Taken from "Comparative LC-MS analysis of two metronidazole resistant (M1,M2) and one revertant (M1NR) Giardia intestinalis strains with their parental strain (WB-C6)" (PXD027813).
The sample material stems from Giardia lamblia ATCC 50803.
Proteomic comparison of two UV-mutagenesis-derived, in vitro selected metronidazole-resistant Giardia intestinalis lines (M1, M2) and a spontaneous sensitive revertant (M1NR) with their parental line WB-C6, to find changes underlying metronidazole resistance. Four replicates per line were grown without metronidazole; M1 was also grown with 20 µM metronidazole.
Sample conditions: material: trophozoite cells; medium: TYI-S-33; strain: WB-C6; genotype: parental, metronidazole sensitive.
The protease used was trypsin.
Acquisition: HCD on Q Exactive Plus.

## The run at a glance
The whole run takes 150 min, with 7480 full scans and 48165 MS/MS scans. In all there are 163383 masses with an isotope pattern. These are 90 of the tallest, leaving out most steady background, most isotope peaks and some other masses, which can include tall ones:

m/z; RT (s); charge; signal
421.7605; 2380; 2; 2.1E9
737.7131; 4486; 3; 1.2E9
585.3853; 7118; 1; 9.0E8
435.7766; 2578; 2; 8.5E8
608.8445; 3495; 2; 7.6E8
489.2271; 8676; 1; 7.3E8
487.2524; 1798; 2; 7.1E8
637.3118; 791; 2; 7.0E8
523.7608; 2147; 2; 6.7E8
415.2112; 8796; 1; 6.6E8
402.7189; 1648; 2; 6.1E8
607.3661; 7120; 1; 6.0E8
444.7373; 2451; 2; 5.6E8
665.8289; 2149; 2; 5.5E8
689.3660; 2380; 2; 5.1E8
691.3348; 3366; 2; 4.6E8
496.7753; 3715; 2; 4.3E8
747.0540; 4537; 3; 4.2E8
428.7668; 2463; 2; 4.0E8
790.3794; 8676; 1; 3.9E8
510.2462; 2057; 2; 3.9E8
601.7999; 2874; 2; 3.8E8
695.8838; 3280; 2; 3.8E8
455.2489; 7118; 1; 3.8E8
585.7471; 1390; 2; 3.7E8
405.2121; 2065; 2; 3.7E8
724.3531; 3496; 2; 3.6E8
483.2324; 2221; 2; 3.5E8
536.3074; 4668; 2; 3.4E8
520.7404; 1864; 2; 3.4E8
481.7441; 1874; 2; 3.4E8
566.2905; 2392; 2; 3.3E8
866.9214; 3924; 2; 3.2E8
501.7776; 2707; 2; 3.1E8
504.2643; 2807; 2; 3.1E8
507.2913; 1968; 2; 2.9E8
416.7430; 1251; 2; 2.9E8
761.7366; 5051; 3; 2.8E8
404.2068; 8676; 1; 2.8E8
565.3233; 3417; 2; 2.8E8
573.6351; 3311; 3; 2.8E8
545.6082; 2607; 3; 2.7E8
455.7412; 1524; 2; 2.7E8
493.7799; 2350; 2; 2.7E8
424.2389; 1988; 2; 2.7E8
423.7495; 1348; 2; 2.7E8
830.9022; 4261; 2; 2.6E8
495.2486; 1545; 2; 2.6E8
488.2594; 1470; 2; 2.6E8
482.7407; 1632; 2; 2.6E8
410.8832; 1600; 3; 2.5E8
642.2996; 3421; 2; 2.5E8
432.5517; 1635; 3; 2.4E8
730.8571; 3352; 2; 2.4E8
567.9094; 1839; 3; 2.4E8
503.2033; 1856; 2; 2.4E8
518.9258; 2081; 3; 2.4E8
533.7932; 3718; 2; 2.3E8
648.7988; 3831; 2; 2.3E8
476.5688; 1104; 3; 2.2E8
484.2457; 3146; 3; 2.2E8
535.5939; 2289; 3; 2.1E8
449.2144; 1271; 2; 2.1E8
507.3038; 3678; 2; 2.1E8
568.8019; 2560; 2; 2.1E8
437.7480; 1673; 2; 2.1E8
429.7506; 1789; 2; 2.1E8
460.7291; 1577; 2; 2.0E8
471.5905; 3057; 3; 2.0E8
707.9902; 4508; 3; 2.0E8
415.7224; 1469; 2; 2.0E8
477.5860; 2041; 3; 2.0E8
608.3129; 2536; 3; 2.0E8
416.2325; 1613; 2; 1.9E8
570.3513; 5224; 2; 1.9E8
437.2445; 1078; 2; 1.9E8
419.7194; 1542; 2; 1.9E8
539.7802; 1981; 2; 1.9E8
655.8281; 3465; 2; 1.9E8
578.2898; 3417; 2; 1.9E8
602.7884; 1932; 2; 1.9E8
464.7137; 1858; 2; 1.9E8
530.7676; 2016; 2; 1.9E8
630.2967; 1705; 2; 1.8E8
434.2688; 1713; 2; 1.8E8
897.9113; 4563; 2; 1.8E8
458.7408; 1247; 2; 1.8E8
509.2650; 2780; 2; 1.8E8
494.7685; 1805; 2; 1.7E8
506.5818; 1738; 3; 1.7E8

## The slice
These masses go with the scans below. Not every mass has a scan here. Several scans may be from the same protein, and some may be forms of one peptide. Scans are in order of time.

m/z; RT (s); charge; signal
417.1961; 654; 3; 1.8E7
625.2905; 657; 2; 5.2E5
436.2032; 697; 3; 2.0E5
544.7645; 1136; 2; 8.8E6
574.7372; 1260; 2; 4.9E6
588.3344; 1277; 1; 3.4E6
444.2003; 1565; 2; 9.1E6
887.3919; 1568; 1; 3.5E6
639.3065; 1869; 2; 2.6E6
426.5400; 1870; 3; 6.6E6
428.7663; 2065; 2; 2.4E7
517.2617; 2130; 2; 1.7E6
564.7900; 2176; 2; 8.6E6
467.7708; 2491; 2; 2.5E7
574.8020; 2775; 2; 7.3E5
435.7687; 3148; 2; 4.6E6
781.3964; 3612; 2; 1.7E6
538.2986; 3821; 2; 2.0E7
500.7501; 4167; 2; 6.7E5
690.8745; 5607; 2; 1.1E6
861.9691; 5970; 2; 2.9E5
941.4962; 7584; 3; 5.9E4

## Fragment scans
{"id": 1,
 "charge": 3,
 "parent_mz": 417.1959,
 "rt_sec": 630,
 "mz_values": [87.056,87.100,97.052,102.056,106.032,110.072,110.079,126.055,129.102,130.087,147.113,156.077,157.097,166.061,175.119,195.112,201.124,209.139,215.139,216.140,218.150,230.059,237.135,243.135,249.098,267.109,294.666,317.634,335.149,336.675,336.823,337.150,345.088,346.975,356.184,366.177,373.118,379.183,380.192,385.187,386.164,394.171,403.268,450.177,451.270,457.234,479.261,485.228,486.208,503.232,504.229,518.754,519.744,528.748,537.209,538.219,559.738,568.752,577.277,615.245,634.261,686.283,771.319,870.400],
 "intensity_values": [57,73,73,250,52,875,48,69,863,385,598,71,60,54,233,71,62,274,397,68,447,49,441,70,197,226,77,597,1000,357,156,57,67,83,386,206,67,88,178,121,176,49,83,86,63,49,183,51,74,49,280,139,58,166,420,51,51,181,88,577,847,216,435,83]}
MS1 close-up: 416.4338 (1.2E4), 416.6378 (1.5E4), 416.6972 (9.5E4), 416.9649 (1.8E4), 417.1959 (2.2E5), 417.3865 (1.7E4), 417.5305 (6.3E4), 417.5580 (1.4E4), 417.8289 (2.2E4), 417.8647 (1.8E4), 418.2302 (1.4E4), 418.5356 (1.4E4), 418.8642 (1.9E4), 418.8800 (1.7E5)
Assignment: LEHVHPSDC(cam)R
Match probability: 0.99
Fragment matches:
y1	175.119
y2	335.149
y3	450.177
y4	537.209
y5	634.261
y5^2	317.634
y6	771.319
y6^2	386.164
y8^2	504.229
y9^2	568.752
b2	243.135
b3	380.192
b4	479.261
y9-18^2	559.738
a2	215.139
a4	451.270
internal HV-28	209.139
internal HV	237.135
internal EH-18	249.098
internal EH	267.109
internal EHV	366.177
immonium E	102.056
immonium H	110.072
a2 iso1	216.140

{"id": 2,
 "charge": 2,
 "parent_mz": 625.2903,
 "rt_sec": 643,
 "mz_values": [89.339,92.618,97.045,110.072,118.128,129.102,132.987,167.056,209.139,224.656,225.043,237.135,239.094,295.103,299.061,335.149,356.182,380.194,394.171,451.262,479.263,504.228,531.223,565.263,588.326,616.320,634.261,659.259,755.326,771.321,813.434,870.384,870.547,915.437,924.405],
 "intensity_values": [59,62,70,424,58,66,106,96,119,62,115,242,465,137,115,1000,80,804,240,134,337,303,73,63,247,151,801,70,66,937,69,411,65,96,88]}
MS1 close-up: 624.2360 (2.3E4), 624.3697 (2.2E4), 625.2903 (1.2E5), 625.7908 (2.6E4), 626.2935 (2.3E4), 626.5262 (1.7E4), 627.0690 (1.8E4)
The same neutral mass as scan 1, at another charge and at about the same time. Shared peaks include that scan's b3, b4, y2, y5, y6 and y8^2.
Assignment: LEHVHPSDC(cam)R
Match probability: 0.99
Fragment matches:
y2	335.149
y5	634.261
y6	771.321
y7	870.384
y8^2	504.228
b3	380.194
b4	479.263
b5	616.320
b8	915.437
a5	588.326
internal HV-28	209.139
internal HV	237.135
immonium H	110.072

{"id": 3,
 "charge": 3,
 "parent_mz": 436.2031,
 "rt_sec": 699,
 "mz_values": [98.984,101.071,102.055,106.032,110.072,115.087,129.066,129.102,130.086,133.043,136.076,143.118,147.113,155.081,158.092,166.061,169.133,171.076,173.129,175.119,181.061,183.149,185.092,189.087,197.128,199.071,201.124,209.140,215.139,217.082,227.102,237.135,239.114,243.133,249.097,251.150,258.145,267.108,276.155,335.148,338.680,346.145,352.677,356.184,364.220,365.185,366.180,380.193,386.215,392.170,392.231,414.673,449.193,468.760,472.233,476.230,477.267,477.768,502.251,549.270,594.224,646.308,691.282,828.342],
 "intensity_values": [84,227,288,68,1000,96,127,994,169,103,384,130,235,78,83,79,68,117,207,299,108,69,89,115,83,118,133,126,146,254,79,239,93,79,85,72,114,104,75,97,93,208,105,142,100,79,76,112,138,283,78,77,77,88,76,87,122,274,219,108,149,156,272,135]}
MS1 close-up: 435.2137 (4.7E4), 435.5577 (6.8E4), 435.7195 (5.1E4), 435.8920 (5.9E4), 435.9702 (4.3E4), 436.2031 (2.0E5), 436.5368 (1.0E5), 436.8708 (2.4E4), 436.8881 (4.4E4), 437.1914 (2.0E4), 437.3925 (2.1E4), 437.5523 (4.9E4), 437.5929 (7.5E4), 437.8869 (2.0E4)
Relative to scan 2, the neutral mass is about 57.02 Da heavier. The peaks in common include scan 2's b3 and y2. Shifted by that mass: that scan's y5 to 691.282, y6 to 828.342.
Assignment: LEHVHPSD(cam)C(cam)R
Match probability: 0.75
Runners-up: other (confidence 0.25)
Fragment matches:
y1	175.119
y2	335.148
y4	594.224
y5	691.282
y5^2	346.145
y6	828.342
y6^2	414.673
b2	243.133
b3	380.193
y1-17	158.092
a2	215.139
internal EHV	366.180
immonium E	102.055
immonium H	110.072
immonium C(cam)	133.043

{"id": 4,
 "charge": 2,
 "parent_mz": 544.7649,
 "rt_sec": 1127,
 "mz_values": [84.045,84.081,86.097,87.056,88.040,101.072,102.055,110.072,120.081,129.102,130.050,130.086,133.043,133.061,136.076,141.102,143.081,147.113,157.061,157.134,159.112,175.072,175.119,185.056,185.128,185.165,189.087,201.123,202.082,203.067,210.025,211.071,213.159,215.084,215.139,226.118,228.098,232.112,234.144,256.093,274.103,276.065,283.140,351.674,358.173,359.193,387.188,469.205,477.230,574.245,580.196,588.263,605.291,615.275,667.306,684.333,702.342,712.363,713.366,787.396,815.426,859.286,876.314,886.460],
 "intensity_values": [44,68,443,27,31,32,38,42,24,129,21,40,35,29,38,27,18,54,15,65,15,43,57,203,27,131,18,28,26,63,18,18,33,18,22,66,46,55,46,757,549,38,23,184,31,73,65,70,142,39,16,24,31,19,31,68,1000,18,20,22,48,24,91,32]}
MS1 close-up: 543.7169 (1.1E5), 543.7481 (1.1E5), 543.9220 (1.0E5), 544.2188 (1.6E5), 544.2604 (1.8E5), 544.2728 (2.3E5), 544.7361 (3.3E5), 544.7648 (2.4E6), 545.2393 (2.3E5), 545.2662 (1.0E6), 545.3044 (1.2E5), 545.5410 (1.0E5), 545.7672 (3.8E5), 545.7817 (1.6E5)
Assignment: DSAIPQGGESK
Match probability: 0.99
Fragment matches:
y1	147.113
y2	234.144
y5	477.230
y6	605.291
y7	702.342
y7^2	351.674
y8	815.426
y9	886.460
b2	203.067
b3	274.103
b4	387.188
y1-18	129.102
y1-17	130.086
y6-17	588.263
y7-18	684.333
b2-18	185.056
b3-18	256.093
a1	88.040
a2	175.072
a4	359.193
internal AI-28	157.134
internal AI	185.128
internal PQ	226.118
internal PQG	283.140
internal PQGGE	469.205
immonium E-18	84.045
immonium K-17	84.081
immonium L/I	86.097
immonium Q	101.072
immonium E	102.055

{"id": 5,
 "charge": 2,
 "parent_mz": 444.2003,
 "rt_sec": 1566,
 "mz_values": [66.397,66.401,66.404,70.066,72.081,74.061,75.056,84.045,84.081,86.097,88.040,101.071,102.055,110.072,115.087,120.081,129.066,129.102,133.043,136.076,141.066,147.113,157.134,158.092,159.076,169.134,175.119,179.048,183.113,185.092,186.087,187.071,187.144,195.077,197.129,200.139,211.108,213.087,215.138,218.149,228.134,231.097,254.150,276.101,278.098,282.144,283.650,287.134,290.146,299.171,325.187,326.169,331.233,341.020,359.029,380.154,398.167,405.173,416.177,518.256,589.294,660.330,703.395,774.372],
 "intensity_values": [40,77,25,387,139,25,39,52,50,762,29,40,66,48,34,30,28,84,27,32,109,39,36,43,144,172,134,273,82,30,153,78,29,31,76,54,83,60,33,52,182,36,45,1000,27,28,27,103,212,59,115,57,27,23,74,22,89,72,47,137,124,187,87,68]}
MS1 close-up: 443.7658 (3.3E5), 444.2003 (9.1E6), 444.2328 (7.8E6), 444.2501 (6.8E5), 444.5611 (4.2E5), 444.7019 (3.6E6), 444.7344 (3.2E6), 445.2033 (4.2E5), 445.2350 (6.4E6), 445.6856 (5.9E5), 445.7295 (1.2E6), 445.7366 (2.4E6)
Assignment: ETGQPVPC(cam)
Match probability: 0.95
Fragment matches:
y1	179.048
y2	276.101
b2	231.097
b4	416.177
b2-18	213.087
b4-18	398.167
a1	102.055
internal TGQ	287.134
internal QPV	325.187
immonium P	70.066
immonium V	72.081
immonium T	74.061
immonium E-18	84.045
immonium Q	101.071
immonium C(cam)	133.043

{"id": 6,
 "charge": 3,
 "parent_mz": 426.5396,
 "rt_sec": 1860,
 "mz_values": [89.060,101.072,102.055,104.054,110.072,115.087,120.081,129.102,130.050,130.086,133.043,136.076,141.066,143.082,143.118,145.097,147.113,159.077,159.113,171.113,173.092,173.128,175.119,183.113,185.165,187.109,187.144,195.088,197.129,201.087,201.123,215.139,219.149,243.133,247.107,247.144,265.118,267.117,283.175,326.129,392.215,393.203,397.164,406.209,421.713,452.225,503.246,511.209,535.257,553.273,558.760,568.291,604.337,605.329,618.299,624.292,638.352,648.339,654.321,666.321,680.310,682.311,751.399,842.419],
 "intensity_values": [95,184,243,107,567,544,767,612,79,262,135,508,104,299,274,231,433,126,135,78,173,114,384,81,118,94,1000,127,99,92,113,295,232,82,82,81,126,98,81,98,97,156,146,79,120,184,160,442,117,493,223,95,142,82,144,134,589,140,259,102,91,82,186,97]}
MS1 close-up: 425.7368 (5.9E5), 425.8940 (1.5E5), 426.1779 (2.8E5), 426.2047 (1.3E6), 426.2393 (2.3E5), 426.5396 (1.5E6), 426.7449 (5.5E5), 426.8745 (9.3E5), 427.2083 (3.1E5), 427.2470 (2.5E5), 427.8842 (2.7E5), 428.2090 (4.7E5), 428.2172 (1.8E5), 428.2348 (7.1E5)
Assignment: HGMANLTTYNR
Match probability: 0.99
Fragment matches:
y1	175.119
y3	452.225
y4	553.273
y5	654.321
b2	195.088
b3	326.129
b4	397.164
b5	511.209
b6	624.292
immonium M	104.054
immonium H	110.072
immonium Y	136.076

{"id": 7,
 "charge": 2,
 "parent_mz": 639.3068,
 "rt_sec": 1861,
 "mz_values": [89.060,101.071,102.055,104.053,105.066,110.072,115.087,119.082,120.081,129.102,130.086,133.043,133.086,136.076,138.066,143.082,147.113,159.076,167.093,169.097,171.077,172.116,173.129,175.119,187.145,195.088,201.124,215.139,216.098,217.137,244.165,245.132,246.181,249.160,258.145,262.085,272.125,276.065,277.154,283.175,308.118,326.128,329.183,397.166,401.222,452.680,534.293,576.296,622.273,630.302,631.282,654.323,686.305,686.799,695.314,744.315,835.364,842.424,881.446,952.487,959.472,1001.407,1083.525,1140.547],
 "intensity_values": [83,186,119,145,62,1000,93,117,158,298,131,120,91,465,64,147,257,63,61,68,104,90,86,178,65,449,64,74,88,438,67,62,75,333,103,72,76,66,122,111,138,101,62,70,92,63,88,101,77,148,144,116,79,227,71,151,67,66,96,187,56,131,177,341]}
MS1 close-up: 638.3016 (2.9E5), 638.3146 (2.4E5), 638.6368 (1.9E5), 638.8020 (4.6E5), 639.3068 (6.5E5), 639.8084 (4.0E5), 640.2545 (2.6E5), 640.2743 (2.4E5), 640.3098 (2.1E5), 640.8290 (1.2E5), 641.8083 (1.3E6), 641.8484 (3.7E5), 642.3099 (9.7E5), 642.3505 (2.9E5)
Same neutral mass as scan 6, in a different charge state and at about the same time. The peaks in common include that scan's b2, b3, b4, y1 and y5.
Assignment: HGMANLTTYNR
Match probability: 0.99
Fragment matches:
y1	175.119
y5	654.323
y7	881.446
y8	952.487
y9	1083.525
y10	1140.547
b2	195.088
b3	326.128
b4	397.166
b3-18	308.118
a2	167.093
precursor-18^2	630.302
internal NLT	329.183
immonium M	104.053
immonium H	110.072
immonium Y	136.076

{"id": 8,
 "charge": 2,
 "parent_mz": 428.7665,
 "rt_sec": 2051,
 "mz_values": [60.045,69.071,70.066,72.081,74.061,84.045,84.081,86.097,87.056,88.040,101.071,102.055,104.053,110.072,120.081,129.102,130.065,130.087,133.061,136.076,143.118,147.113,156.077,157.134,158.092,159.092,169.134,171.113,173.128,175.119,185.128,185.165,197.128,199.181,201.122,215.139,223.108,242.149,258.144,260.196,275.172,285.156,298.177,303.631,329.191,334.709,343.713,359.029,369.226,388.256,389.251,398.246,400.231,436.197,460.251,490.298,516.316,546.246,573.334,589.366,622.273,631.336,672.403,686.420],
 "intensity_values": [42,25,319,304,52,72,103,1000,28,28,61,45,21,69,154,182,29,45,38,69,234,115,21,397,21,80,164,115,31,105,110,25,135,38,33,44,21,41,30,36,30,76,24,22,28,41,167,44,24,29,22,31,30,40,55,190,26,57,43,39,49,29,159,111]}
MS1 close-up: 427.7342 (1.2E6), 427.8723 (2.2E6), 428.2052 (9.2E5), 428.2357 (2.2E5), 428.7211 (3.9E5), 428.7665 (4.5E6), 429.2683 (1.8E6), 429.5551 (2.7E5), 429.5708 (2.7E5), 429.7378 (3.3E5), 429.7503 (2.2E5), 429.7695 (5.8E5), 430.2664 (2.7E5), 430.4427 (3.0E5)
Assignment: ALGVQIQK
Match probability: 0.99
Fragment matches:
y1	147.113
y2	275.172
y3	388.256
y4	516.316
y6	672.403
b2	185.128
b3	242.149
y1-18	129.102
y1-17	130.087
y2-17	258.144
a2	157.134
internal GVQ	285.156
immonium V	72.081
immonium Q-17	84.045
immonium K-17	84.081
immonium L/I	86.097
immonium Q	101.071

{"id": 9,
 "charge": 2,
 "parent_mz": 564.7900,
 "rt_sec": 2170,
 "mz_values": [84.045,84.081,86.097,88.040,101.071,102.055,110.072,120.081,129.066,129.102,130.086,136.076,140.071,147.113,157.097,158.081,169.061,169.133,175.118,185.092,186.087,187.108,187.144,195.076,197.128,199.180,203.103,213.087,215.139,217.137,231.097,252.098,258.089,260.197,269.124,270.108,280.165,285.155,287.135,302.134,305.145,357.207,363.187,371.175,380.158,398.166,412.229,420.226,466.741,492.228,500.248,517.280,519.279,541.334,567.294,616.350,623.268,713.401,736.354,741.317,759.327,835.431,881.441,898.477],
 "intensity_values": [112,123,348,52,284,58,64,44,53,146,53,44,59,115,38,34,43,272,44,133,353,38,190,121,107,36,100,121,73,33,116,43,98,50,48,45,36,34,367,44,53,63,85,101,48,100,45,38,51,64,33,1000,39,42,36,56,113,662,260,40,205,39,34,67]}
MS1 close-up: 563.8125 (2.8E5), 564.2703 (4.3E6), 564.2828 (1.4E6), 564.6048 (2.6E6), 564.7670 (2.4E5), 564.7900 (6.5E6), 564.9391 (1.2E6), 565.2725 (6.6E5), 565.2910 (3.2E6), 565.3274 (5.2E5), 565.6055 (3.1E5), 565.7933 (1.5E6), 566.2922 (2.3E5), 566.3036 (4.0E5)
Against scan 5, this peptide measures about 241.18 Da heavier. Shared peaks include that scan's b2. Shifted by that mass: that scan's y1 to 420.226 (y3 here), y2 to 517.280 (y4 here).
Assignment: ETGQPVPC(cam)LK
Match probability: 0.99
Fragment matches:
y1	147.113
y2	260.197
y3	420.226
y4	517.280
y5	616.350
y6	713.401
y6^2	357.207
y8	898.477
b2	231.097
y1-18	129.102
y1-17	130.086
y4-17	500.248
b2-18	213.087
b3-18	270.108
b4-18	398.166
a1	102.055
a2	203.103
internal PV-28	169.133
internal GQ	186.087
internal PV	197.128
internal PC(cam)	258.089
internal TGQ-18	269.124
internal TGQ	287.135
internal PC(cam)L	371.175
internal PVPC(cam)L	567.294
immonium E-18	84.045
immonium K-17	84.081
immonium L/I	86.097
immonium Q	101.071
Another precursor seems to contribute: KNAADGSDPVLMESEK, 3+, precursor 564.27. Ions: y3 363.187, y4 492.228, y5 623.268, y6 736.354, b8 759.327

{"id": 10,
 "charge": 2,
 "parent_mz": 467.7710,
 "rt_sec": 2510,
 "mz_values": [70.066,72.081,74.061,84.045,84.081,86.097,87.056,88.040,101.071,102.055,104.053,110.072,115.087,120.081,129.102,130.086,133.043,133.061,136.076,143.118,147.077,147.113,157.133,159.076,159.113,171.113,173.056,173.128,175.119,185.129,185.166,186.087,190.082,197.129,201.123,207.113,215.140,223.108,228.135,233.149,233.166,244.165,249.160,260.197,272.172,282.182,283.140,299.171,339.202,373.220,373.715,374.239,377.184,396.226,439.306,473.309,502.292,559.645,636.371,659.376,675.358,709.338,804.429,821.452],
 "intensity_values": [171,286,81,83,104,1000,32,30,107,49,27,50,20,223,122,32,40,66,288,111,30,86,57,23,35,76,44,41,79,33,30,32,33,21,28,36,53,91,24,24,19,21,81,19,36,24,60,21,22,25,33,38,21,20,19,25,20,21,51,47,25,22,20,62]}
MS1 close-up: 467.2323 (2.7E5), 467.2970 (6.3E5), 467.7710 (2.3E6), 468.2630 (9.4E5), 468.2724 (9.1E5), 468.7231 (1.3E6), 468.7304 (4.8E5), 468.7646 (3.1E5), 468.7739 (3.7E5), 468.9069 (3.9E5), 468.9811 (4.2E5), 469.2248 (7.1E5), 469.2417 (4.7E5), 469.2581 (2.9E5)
Assignment: LGQYVNIK
Match probability: 0.99
Fragment matches:
y1	147.113
y2	260.197
y3	374.239
y4	473.309
y5	636.371
y7	821.452
b2	171.113
b3	299.171
y1-18	129.102
y1-17	130.086
y7-17	804.429
a2	143.118
internal GQ	186.087
internal NI	228.135
internal YVN	377.184
immonium V	72.081
immonium Q-17	84.045
immonium K-17	84.081
immonium L/I	86.097
immonium N	87.056
immonium Q	101.071
immonium Y	136.076

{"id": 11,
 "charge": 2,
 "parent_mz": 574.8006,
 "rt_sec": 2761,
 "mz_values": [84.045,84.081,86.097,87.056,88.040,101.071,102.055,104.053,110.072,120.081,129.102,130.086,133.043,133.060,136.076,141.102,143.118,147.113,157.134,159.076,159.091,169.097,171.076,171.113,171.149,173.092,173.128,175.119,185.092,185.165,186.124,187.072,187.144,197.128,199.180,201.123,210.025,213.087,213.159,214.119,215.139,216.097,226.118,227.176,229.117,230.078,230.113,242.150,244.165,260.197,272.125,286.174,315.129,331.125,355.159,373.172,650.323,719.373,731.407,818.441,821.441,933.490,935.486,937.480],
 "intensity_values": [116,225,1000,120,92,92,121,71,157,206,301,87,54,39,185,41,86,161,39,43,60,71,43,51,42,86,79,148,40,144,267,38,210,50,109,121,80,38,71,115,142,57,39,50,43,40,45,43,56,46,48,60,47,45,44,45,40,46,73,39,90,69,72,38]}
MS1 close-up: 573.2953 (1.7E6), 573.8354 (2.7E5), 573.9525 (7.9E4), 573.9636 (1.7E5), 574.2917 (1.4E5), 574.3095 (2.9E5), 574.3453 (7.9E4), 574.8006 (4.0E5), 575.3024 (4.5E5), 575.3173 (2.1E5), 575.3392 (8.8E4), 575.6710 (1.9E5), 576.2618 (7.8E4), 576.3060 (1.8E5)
Assignment: NVNPDSVYLK
Match probability: 0.65
Runners-up: other (confidence 0.35)
Fragment matches:
y1	147.113
y2	260.197
y7	821.441
y8	935.486
b2	214.119
y1-18	129.102
y1-17	130.086
a1	87.056
a2	186.124
immonium K-17	84.081
immonium L/I	86.097
immonium D	88.040
immonium Y	136.076

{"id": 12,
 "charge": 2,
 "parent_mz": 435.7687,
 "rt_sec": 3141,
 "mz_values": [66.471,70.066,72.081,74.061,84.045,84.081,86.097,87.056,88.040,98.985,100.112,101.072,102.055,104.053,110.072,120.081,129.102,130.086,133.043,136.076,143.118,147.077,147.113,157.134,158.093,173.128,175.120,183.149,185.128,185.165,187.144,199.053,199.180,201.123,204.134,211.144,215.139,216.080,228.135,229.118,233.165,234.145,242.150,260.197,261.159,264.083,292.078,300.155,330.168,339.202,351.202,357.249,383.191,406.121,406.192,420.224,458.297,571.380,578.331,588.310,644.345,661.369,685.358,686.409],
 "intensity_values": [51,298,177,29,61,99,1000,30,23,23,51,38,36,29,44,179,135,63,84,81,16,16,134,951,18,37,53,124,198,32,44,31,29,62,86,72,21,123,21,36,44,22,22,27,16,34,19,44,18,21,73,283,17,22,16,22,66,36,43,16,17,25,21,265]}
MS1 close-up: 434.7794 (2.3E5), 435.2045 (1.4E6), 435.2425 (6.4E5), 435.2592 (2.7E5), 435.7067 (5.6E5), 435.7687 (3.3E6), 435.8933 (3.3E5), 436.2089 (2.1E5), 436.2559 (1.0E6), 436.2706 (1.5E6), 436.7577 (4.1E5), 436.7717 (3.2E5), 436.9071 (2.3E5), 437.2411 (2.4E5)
Assignment: AIDITPLK
Match probability: 0.99
Fragment matches:
y1	147.113
y2	260.197
y3	357.249
y4	458.297
y5	571.380
y6	686.409
b2	185.128
b3	300.155
y1-18	129.102
y1-17	130.086
a2	157.134
internal PL-28	183.149
internal IT-28	187.144
internal ID-28	201.123
internal PL	211.144
internal IT	215.139
internal ID	229.118
internal DIT	330.168
immonium P	70.066
immonium T	74.061
immonium K-17	84.081
immonium L/I	86.097
immonium D	88.040

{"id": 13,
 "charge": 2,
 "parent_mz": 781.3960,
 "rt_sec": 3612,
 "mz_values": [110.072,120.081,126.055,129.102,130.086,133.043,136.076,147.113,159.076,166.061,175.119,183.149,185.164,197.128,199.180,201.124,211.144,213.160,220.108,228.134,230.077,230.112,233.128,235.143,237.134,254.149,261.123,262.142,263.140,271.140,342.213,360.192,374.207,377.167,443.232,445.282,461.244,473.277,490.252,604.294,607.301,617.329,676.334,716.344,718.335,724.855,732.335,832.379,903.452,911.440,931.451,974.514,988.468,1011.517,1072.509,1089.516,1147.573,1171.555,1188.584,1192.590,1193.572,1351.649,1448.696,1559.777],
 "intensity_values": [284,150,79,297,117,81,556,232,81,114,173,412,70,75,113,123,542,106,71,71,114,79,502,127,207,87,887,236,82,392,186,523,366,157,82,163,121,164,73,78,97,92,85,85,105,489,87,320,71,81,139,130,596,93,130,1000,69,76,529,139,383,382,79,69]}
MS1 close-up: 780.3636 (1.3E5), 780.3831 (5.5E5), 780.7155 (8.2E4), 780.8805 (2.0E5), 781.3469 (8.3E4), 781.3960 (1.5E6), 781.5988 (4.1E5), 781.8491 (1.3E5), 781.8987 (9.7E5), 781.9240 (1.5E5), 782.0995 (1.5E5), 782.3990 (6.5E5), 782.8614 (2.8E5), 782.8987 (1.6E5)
Assignment: IPYVTGVNNNLDDK
Match probability: 0.99
Fragment matches:
y1	147.113
y2	262.142
y3	377.167
y4	490.252
y5	604.294
y6	718.335
y7	832.379
y8	931.451
y9	988.468
y10	1089.516
y11	1188.584
y12	1351.649
y12^2	676.334
y13	1448.696
y13^2	724.855
b2	211.144
b3	374.207
b4	473.277
y1-18	129.102
y1-17	130.086
y11-17	1171.555
y13-17^2	716.344
a2	183.149
a4	445.282
internal TG	159.076
internal VT	201.124
internal NL	228.134
internal PY-28	233.128
internal YV-28	235.143
internal PY	261.123
internal YV	263.140
internal GVN	271.140
internal PYV	360.192
internal PYVTGV	617.329
immonium Y	136.076

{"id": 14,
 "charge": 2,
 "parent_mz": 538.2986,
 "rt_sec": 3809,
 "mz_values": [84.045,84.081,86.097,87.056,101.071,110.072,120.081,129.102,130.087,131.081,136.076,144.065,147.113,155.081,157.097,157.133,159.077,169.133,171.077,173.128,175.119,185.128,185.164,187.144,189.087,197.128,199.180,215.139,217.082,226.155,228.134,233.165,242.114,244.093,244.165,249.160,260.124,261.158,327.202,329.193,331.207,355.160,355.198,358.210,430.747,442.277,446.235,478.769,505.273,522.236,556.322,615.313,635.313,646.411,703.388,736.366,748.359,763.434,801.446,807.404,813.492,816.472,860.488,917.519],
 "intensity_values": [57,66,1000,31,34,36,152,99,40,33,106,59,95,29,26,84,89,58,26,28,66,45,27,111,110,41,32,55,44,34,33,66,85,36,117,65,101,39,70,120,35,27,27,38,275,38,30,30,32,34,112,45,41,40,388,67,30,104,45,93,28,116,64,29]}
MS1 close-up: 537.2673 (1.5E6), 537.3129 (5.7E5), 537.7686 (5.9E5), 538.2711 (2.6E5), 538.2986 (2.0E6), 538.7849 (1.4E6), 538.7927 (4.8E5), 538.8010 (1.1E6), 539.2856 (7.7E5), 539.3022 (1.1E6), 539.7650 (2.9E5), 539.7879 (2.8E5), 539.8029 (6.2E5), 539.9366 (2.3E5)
Assignment: TGTIFNIGPR
Match probability: 0.99
Fragment matches:
y1	175.119
y3	329.193
y4	442.277
y5	556.322
y6	703.388
y7	816.472
y8	917.519
b2	159.077
b3	260.124
y9-18^2	478.769
b3-18	242.114
b4-18	355.198
a2	131.081
internal GP	155.081
internal TI-28	187.144
internal TI-18	197.128
internal TI	215.139
internal NI	228.134
internal IF-28	233.165
internal IF	261.158
immonium L/I	86.097
immonium N	87.056
immonium F	120.081

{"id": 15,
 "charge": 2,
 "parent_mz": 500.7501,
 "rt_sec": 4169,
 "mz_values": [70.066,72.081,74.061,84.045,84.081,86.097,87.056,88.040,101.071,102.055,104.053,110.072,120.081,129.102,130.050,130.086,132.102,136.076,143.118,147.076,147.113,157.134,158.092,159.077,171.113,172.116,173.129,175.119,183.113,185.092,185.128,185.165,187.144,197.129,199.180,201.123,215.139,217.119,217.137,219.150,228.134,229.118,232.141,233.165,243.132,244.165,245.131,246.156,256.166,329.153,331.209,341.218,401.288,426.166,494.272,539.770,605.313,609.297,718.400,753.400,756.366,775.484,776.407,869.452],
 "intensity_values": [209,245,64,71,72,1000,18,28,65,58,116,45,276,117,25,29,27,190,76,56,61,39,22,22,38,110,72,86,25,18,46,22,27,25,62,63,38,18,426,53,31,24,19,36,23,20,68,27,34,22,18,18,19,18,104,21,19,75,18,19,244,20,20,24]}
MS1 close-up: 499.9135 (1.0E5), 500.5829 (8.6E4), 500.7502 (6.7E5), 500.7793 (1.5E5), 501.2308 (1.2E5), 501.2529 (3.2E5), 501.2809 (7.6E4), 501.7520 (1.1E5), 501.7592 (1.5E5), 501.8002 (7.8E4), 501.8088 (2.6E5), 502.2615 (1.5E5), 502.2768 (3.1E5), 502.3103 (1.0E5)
Assignment: MIFDYVGR
Match probability: 0.99
Fragment matches:
y1	175.119
y2	232.141
y3	331.209
y4	494.272
y5	609.297
y6	756.366
y7	869.452
b2	245.131
y1-17	158.092
a2	217.137
internal FDY	426.166
immonium V	72.081
immonium L/I	86.097
immonium D	88.040
immonium M	104.053
immonium F	120.081
immonium Y	136.076

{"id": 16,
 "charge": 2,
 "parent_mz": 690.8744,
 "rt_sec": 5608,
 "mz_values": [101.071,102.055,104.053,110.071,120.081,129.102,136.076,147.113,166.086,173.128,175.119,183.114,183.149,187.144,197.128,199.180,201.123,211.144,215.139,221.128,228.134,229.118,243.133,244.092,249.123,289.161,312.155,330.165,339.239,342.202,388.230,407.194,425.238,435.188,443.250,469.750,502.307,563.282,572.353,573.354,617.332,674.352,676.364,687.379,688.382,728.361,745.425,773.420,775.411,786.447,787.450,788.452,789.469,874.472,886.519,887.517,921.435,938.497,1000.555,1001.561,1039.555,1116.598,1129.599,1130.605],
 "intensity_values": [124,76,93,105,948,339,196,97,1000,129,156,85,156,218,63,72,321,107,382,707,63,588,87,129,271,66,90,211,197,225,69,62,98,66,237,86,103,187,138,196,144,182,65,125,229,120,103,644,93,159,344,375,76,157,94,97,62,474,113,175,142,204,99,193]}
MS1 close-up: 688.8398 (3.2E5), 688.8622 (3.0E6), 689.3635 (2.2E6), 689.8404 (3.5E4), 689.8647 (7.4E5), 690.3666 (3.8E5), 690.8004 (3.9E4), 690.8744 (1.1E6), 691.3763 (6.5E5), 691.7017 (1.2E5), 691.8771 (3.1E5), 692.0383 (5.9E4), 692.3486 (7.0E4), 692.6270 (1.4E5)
Assignment: IDITPLKYDGVF
Match probability: 0.99
Fragment matches:
y1	166.086
y6	728.361
y8	938.497
y8^2	469.750
y9	1039.555
b2	229.118
b3	342.202
b4	443.250
b10	1116.598
b4-18	425.238
a2	201.123
internal DIT-18	312.155
internal DIT	330.165
internal PLK	339.239
internal KYD	407.194
internal YDGV	435.188
internal PLKYD	617.332
internal PLKYDG	674.352
immonium F	120.081
immonium Y	136.076

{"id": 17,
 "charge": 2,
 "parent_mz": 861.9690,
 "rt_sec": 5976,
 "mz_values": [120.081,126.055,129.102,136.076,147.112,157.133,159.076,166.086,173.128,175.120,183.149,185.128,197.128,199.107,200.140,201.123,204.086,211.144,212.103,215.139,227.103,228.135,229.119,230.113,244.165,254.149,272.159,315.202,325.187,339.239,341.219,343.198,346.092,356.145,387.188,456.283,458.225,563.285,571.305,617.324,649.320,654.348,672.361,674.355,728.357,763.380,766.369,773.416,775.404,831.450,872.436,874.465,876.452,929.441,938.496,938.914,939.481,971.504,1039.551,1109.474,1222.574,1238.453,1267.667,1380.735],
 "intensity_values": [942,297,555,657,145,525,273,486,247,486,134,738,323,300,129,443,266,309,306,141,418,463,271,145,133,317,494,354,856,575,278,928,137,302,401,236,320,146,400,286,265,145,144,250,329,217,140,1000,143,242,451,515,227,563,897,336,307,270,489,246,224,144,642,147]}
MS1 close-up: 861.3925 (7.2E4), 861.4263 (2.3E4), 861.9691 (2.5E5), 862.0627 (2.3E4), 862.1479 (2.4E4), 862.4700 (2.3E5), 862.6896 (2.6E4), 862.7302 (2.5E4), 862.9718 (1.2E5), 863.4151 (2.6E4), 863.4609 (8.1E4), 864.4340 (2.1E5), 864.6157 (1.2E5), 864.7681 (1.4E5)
Compared with scan 16, the neutral mass is about 342.19 Da heavier. The peaks in common include scan 16's y1, y6, y8 and y9. Moved by the same mass: that scan's b2 to 571.305 (b6 here).
Assignment: IASAIDITPLKYDGVF
Match probability: 0.99
Fragment matches:
y1	166.086
y6	728.357
y8	938.496
y9	1039.551
y11	1267.667
y12	1380.735
b2	185.128
b3	272.159
b4	343.198
b5	456.283
b6	571.305
b3-18	254.149
b4-18	325.187
a2	157.133
a3	244.165
a4	315.202
internal ASA-18	212.103
internal ASA	230.113
internal PLK	339.239
internal SAID	387.188
internal PLKYD	617.324
immonium F	120.081
immonium Y	136.076

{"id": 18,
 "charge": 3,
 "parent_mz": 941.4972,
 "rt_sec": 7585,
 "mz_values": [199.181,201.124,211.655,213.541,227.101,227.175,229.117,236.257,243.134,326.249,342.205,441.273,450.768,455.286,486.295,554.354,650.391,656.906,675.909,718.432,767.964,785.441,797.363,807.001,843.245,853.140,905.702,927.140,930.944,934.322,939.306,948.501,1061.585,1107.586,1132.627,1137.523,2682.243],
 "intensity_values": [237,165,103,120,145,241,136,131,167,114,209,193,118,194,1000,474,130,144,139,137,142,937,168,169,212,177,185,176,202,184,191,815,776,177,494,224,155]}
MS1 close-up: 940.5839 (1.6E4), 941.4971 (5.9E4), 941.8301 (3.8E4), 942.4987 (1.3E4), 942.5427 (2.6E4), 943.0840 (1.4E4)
Assignment: LLVEVPEYYLEDNLALYGLEPEIK
Match probability: 0.90
Fragment matches:
y4	486.295
y7	785.441
y8	948.501
y9	1061.585
y10	1132.627
b2	227.175
b3	326.249
b4	455.286
b5	554.354
a2	199.181
internal VE-28	201.124
internal PE	227.101
internal VE	229.117
internal LE	243.134
internal LVE	342.205
internal LVEV	441.273

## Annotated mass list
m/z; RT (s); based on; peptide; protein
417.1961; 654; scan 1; LEHVHPSDC(cam)R; Ribosomal protein L21 (A8B2Q4)
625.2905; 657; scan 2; LEHVHPSDC(cam)R; Ribosomal protein L21 (A8B2Q4)
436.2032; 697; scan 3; LEHVHPSD(cam)C(cam)R (uncertain); Ribosomal protein L21 (A8B2Q4), if the peptide is right
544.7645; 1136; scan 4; DSAIPQGGESK; Nucleoside transporter (A8BNK8)
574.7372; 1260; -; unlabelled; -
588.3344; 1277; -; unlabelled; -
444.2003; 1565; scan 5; ETGQPVPC(cam); Ribosomal protein L21 (A8B2Q4)
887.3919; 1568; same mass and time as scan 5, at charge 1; ETGQPVPC(cam); Ribosomal protein L21 (A8B2Q4)
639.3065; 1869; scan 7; HGMANLTTYNR; Ribosomal protein L21 (A8B2Q4)
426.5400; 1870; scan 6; HGMANLTTYNR; Ribosomal protein L21 (A8B2Q4)
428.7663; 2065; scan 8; ALGVQIQK; Ribosomal protein L21 (A8B2Q4)
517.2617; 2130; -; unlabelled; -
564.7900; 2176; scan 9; ETGQPVPC(cam)LK; Ribosomal protein L21 (A8B2Q4)
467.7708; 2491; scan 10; LGQYVNIK; Ribosomal protein L21 (A8B2Q4)
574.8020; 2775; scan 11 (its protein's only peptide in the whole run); NVNPDSVYLK (uncertain); non-specific serine/threonine protein kinase (A8BW54), if the peptide is right (rests on one peptide)
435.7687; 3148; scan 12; AIDITPLK; Ribosomal protein L21 (A8B2Q4)
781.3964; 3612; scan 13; IPYVTGVNNNLDDK; Nucleoside transporter (A8BNK8)
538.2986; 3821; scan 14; TGTIFNIGPR; Ribosomal protein L21 (A8B2Q4)
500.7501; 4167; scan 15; MIFDYVGR; Nucleoside transporter (A8BNK8)
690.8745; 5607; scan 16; IDITPLKYDGVF; Ribosomal protein L21 (A8B2Q4)
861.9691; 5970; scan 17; IASAIDITPLKYDGVF; Ribosomal protein L21 (A8B2Q4)
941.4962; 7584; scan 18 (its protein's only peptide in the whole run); LLVEVPEYYLEDNLALYGLEPEIK; Casein kinase II subunit beta (A8BXA9) (rests on one peptide)

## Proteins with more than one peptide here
- Scans 1, 2, 5, 6, 7, 8, 9, 10, 12, 14, 16 and 17: 10 peptides of Ribosomal protein L21 (GL50803_0015520, A8B2Q4). These scans cover residues 22-32, 36-43, 61-78, 93-102, 121-130 and 144-159 of its 159 residues. Scan 3 may belong here too.
- Scans 4, 13 and 15: 3 peptides of Nucleoside transporter (GL50803_0096818, A8BNK8). These scans cover residues 9-19, 328-341 and 353-360 of its 487 residues.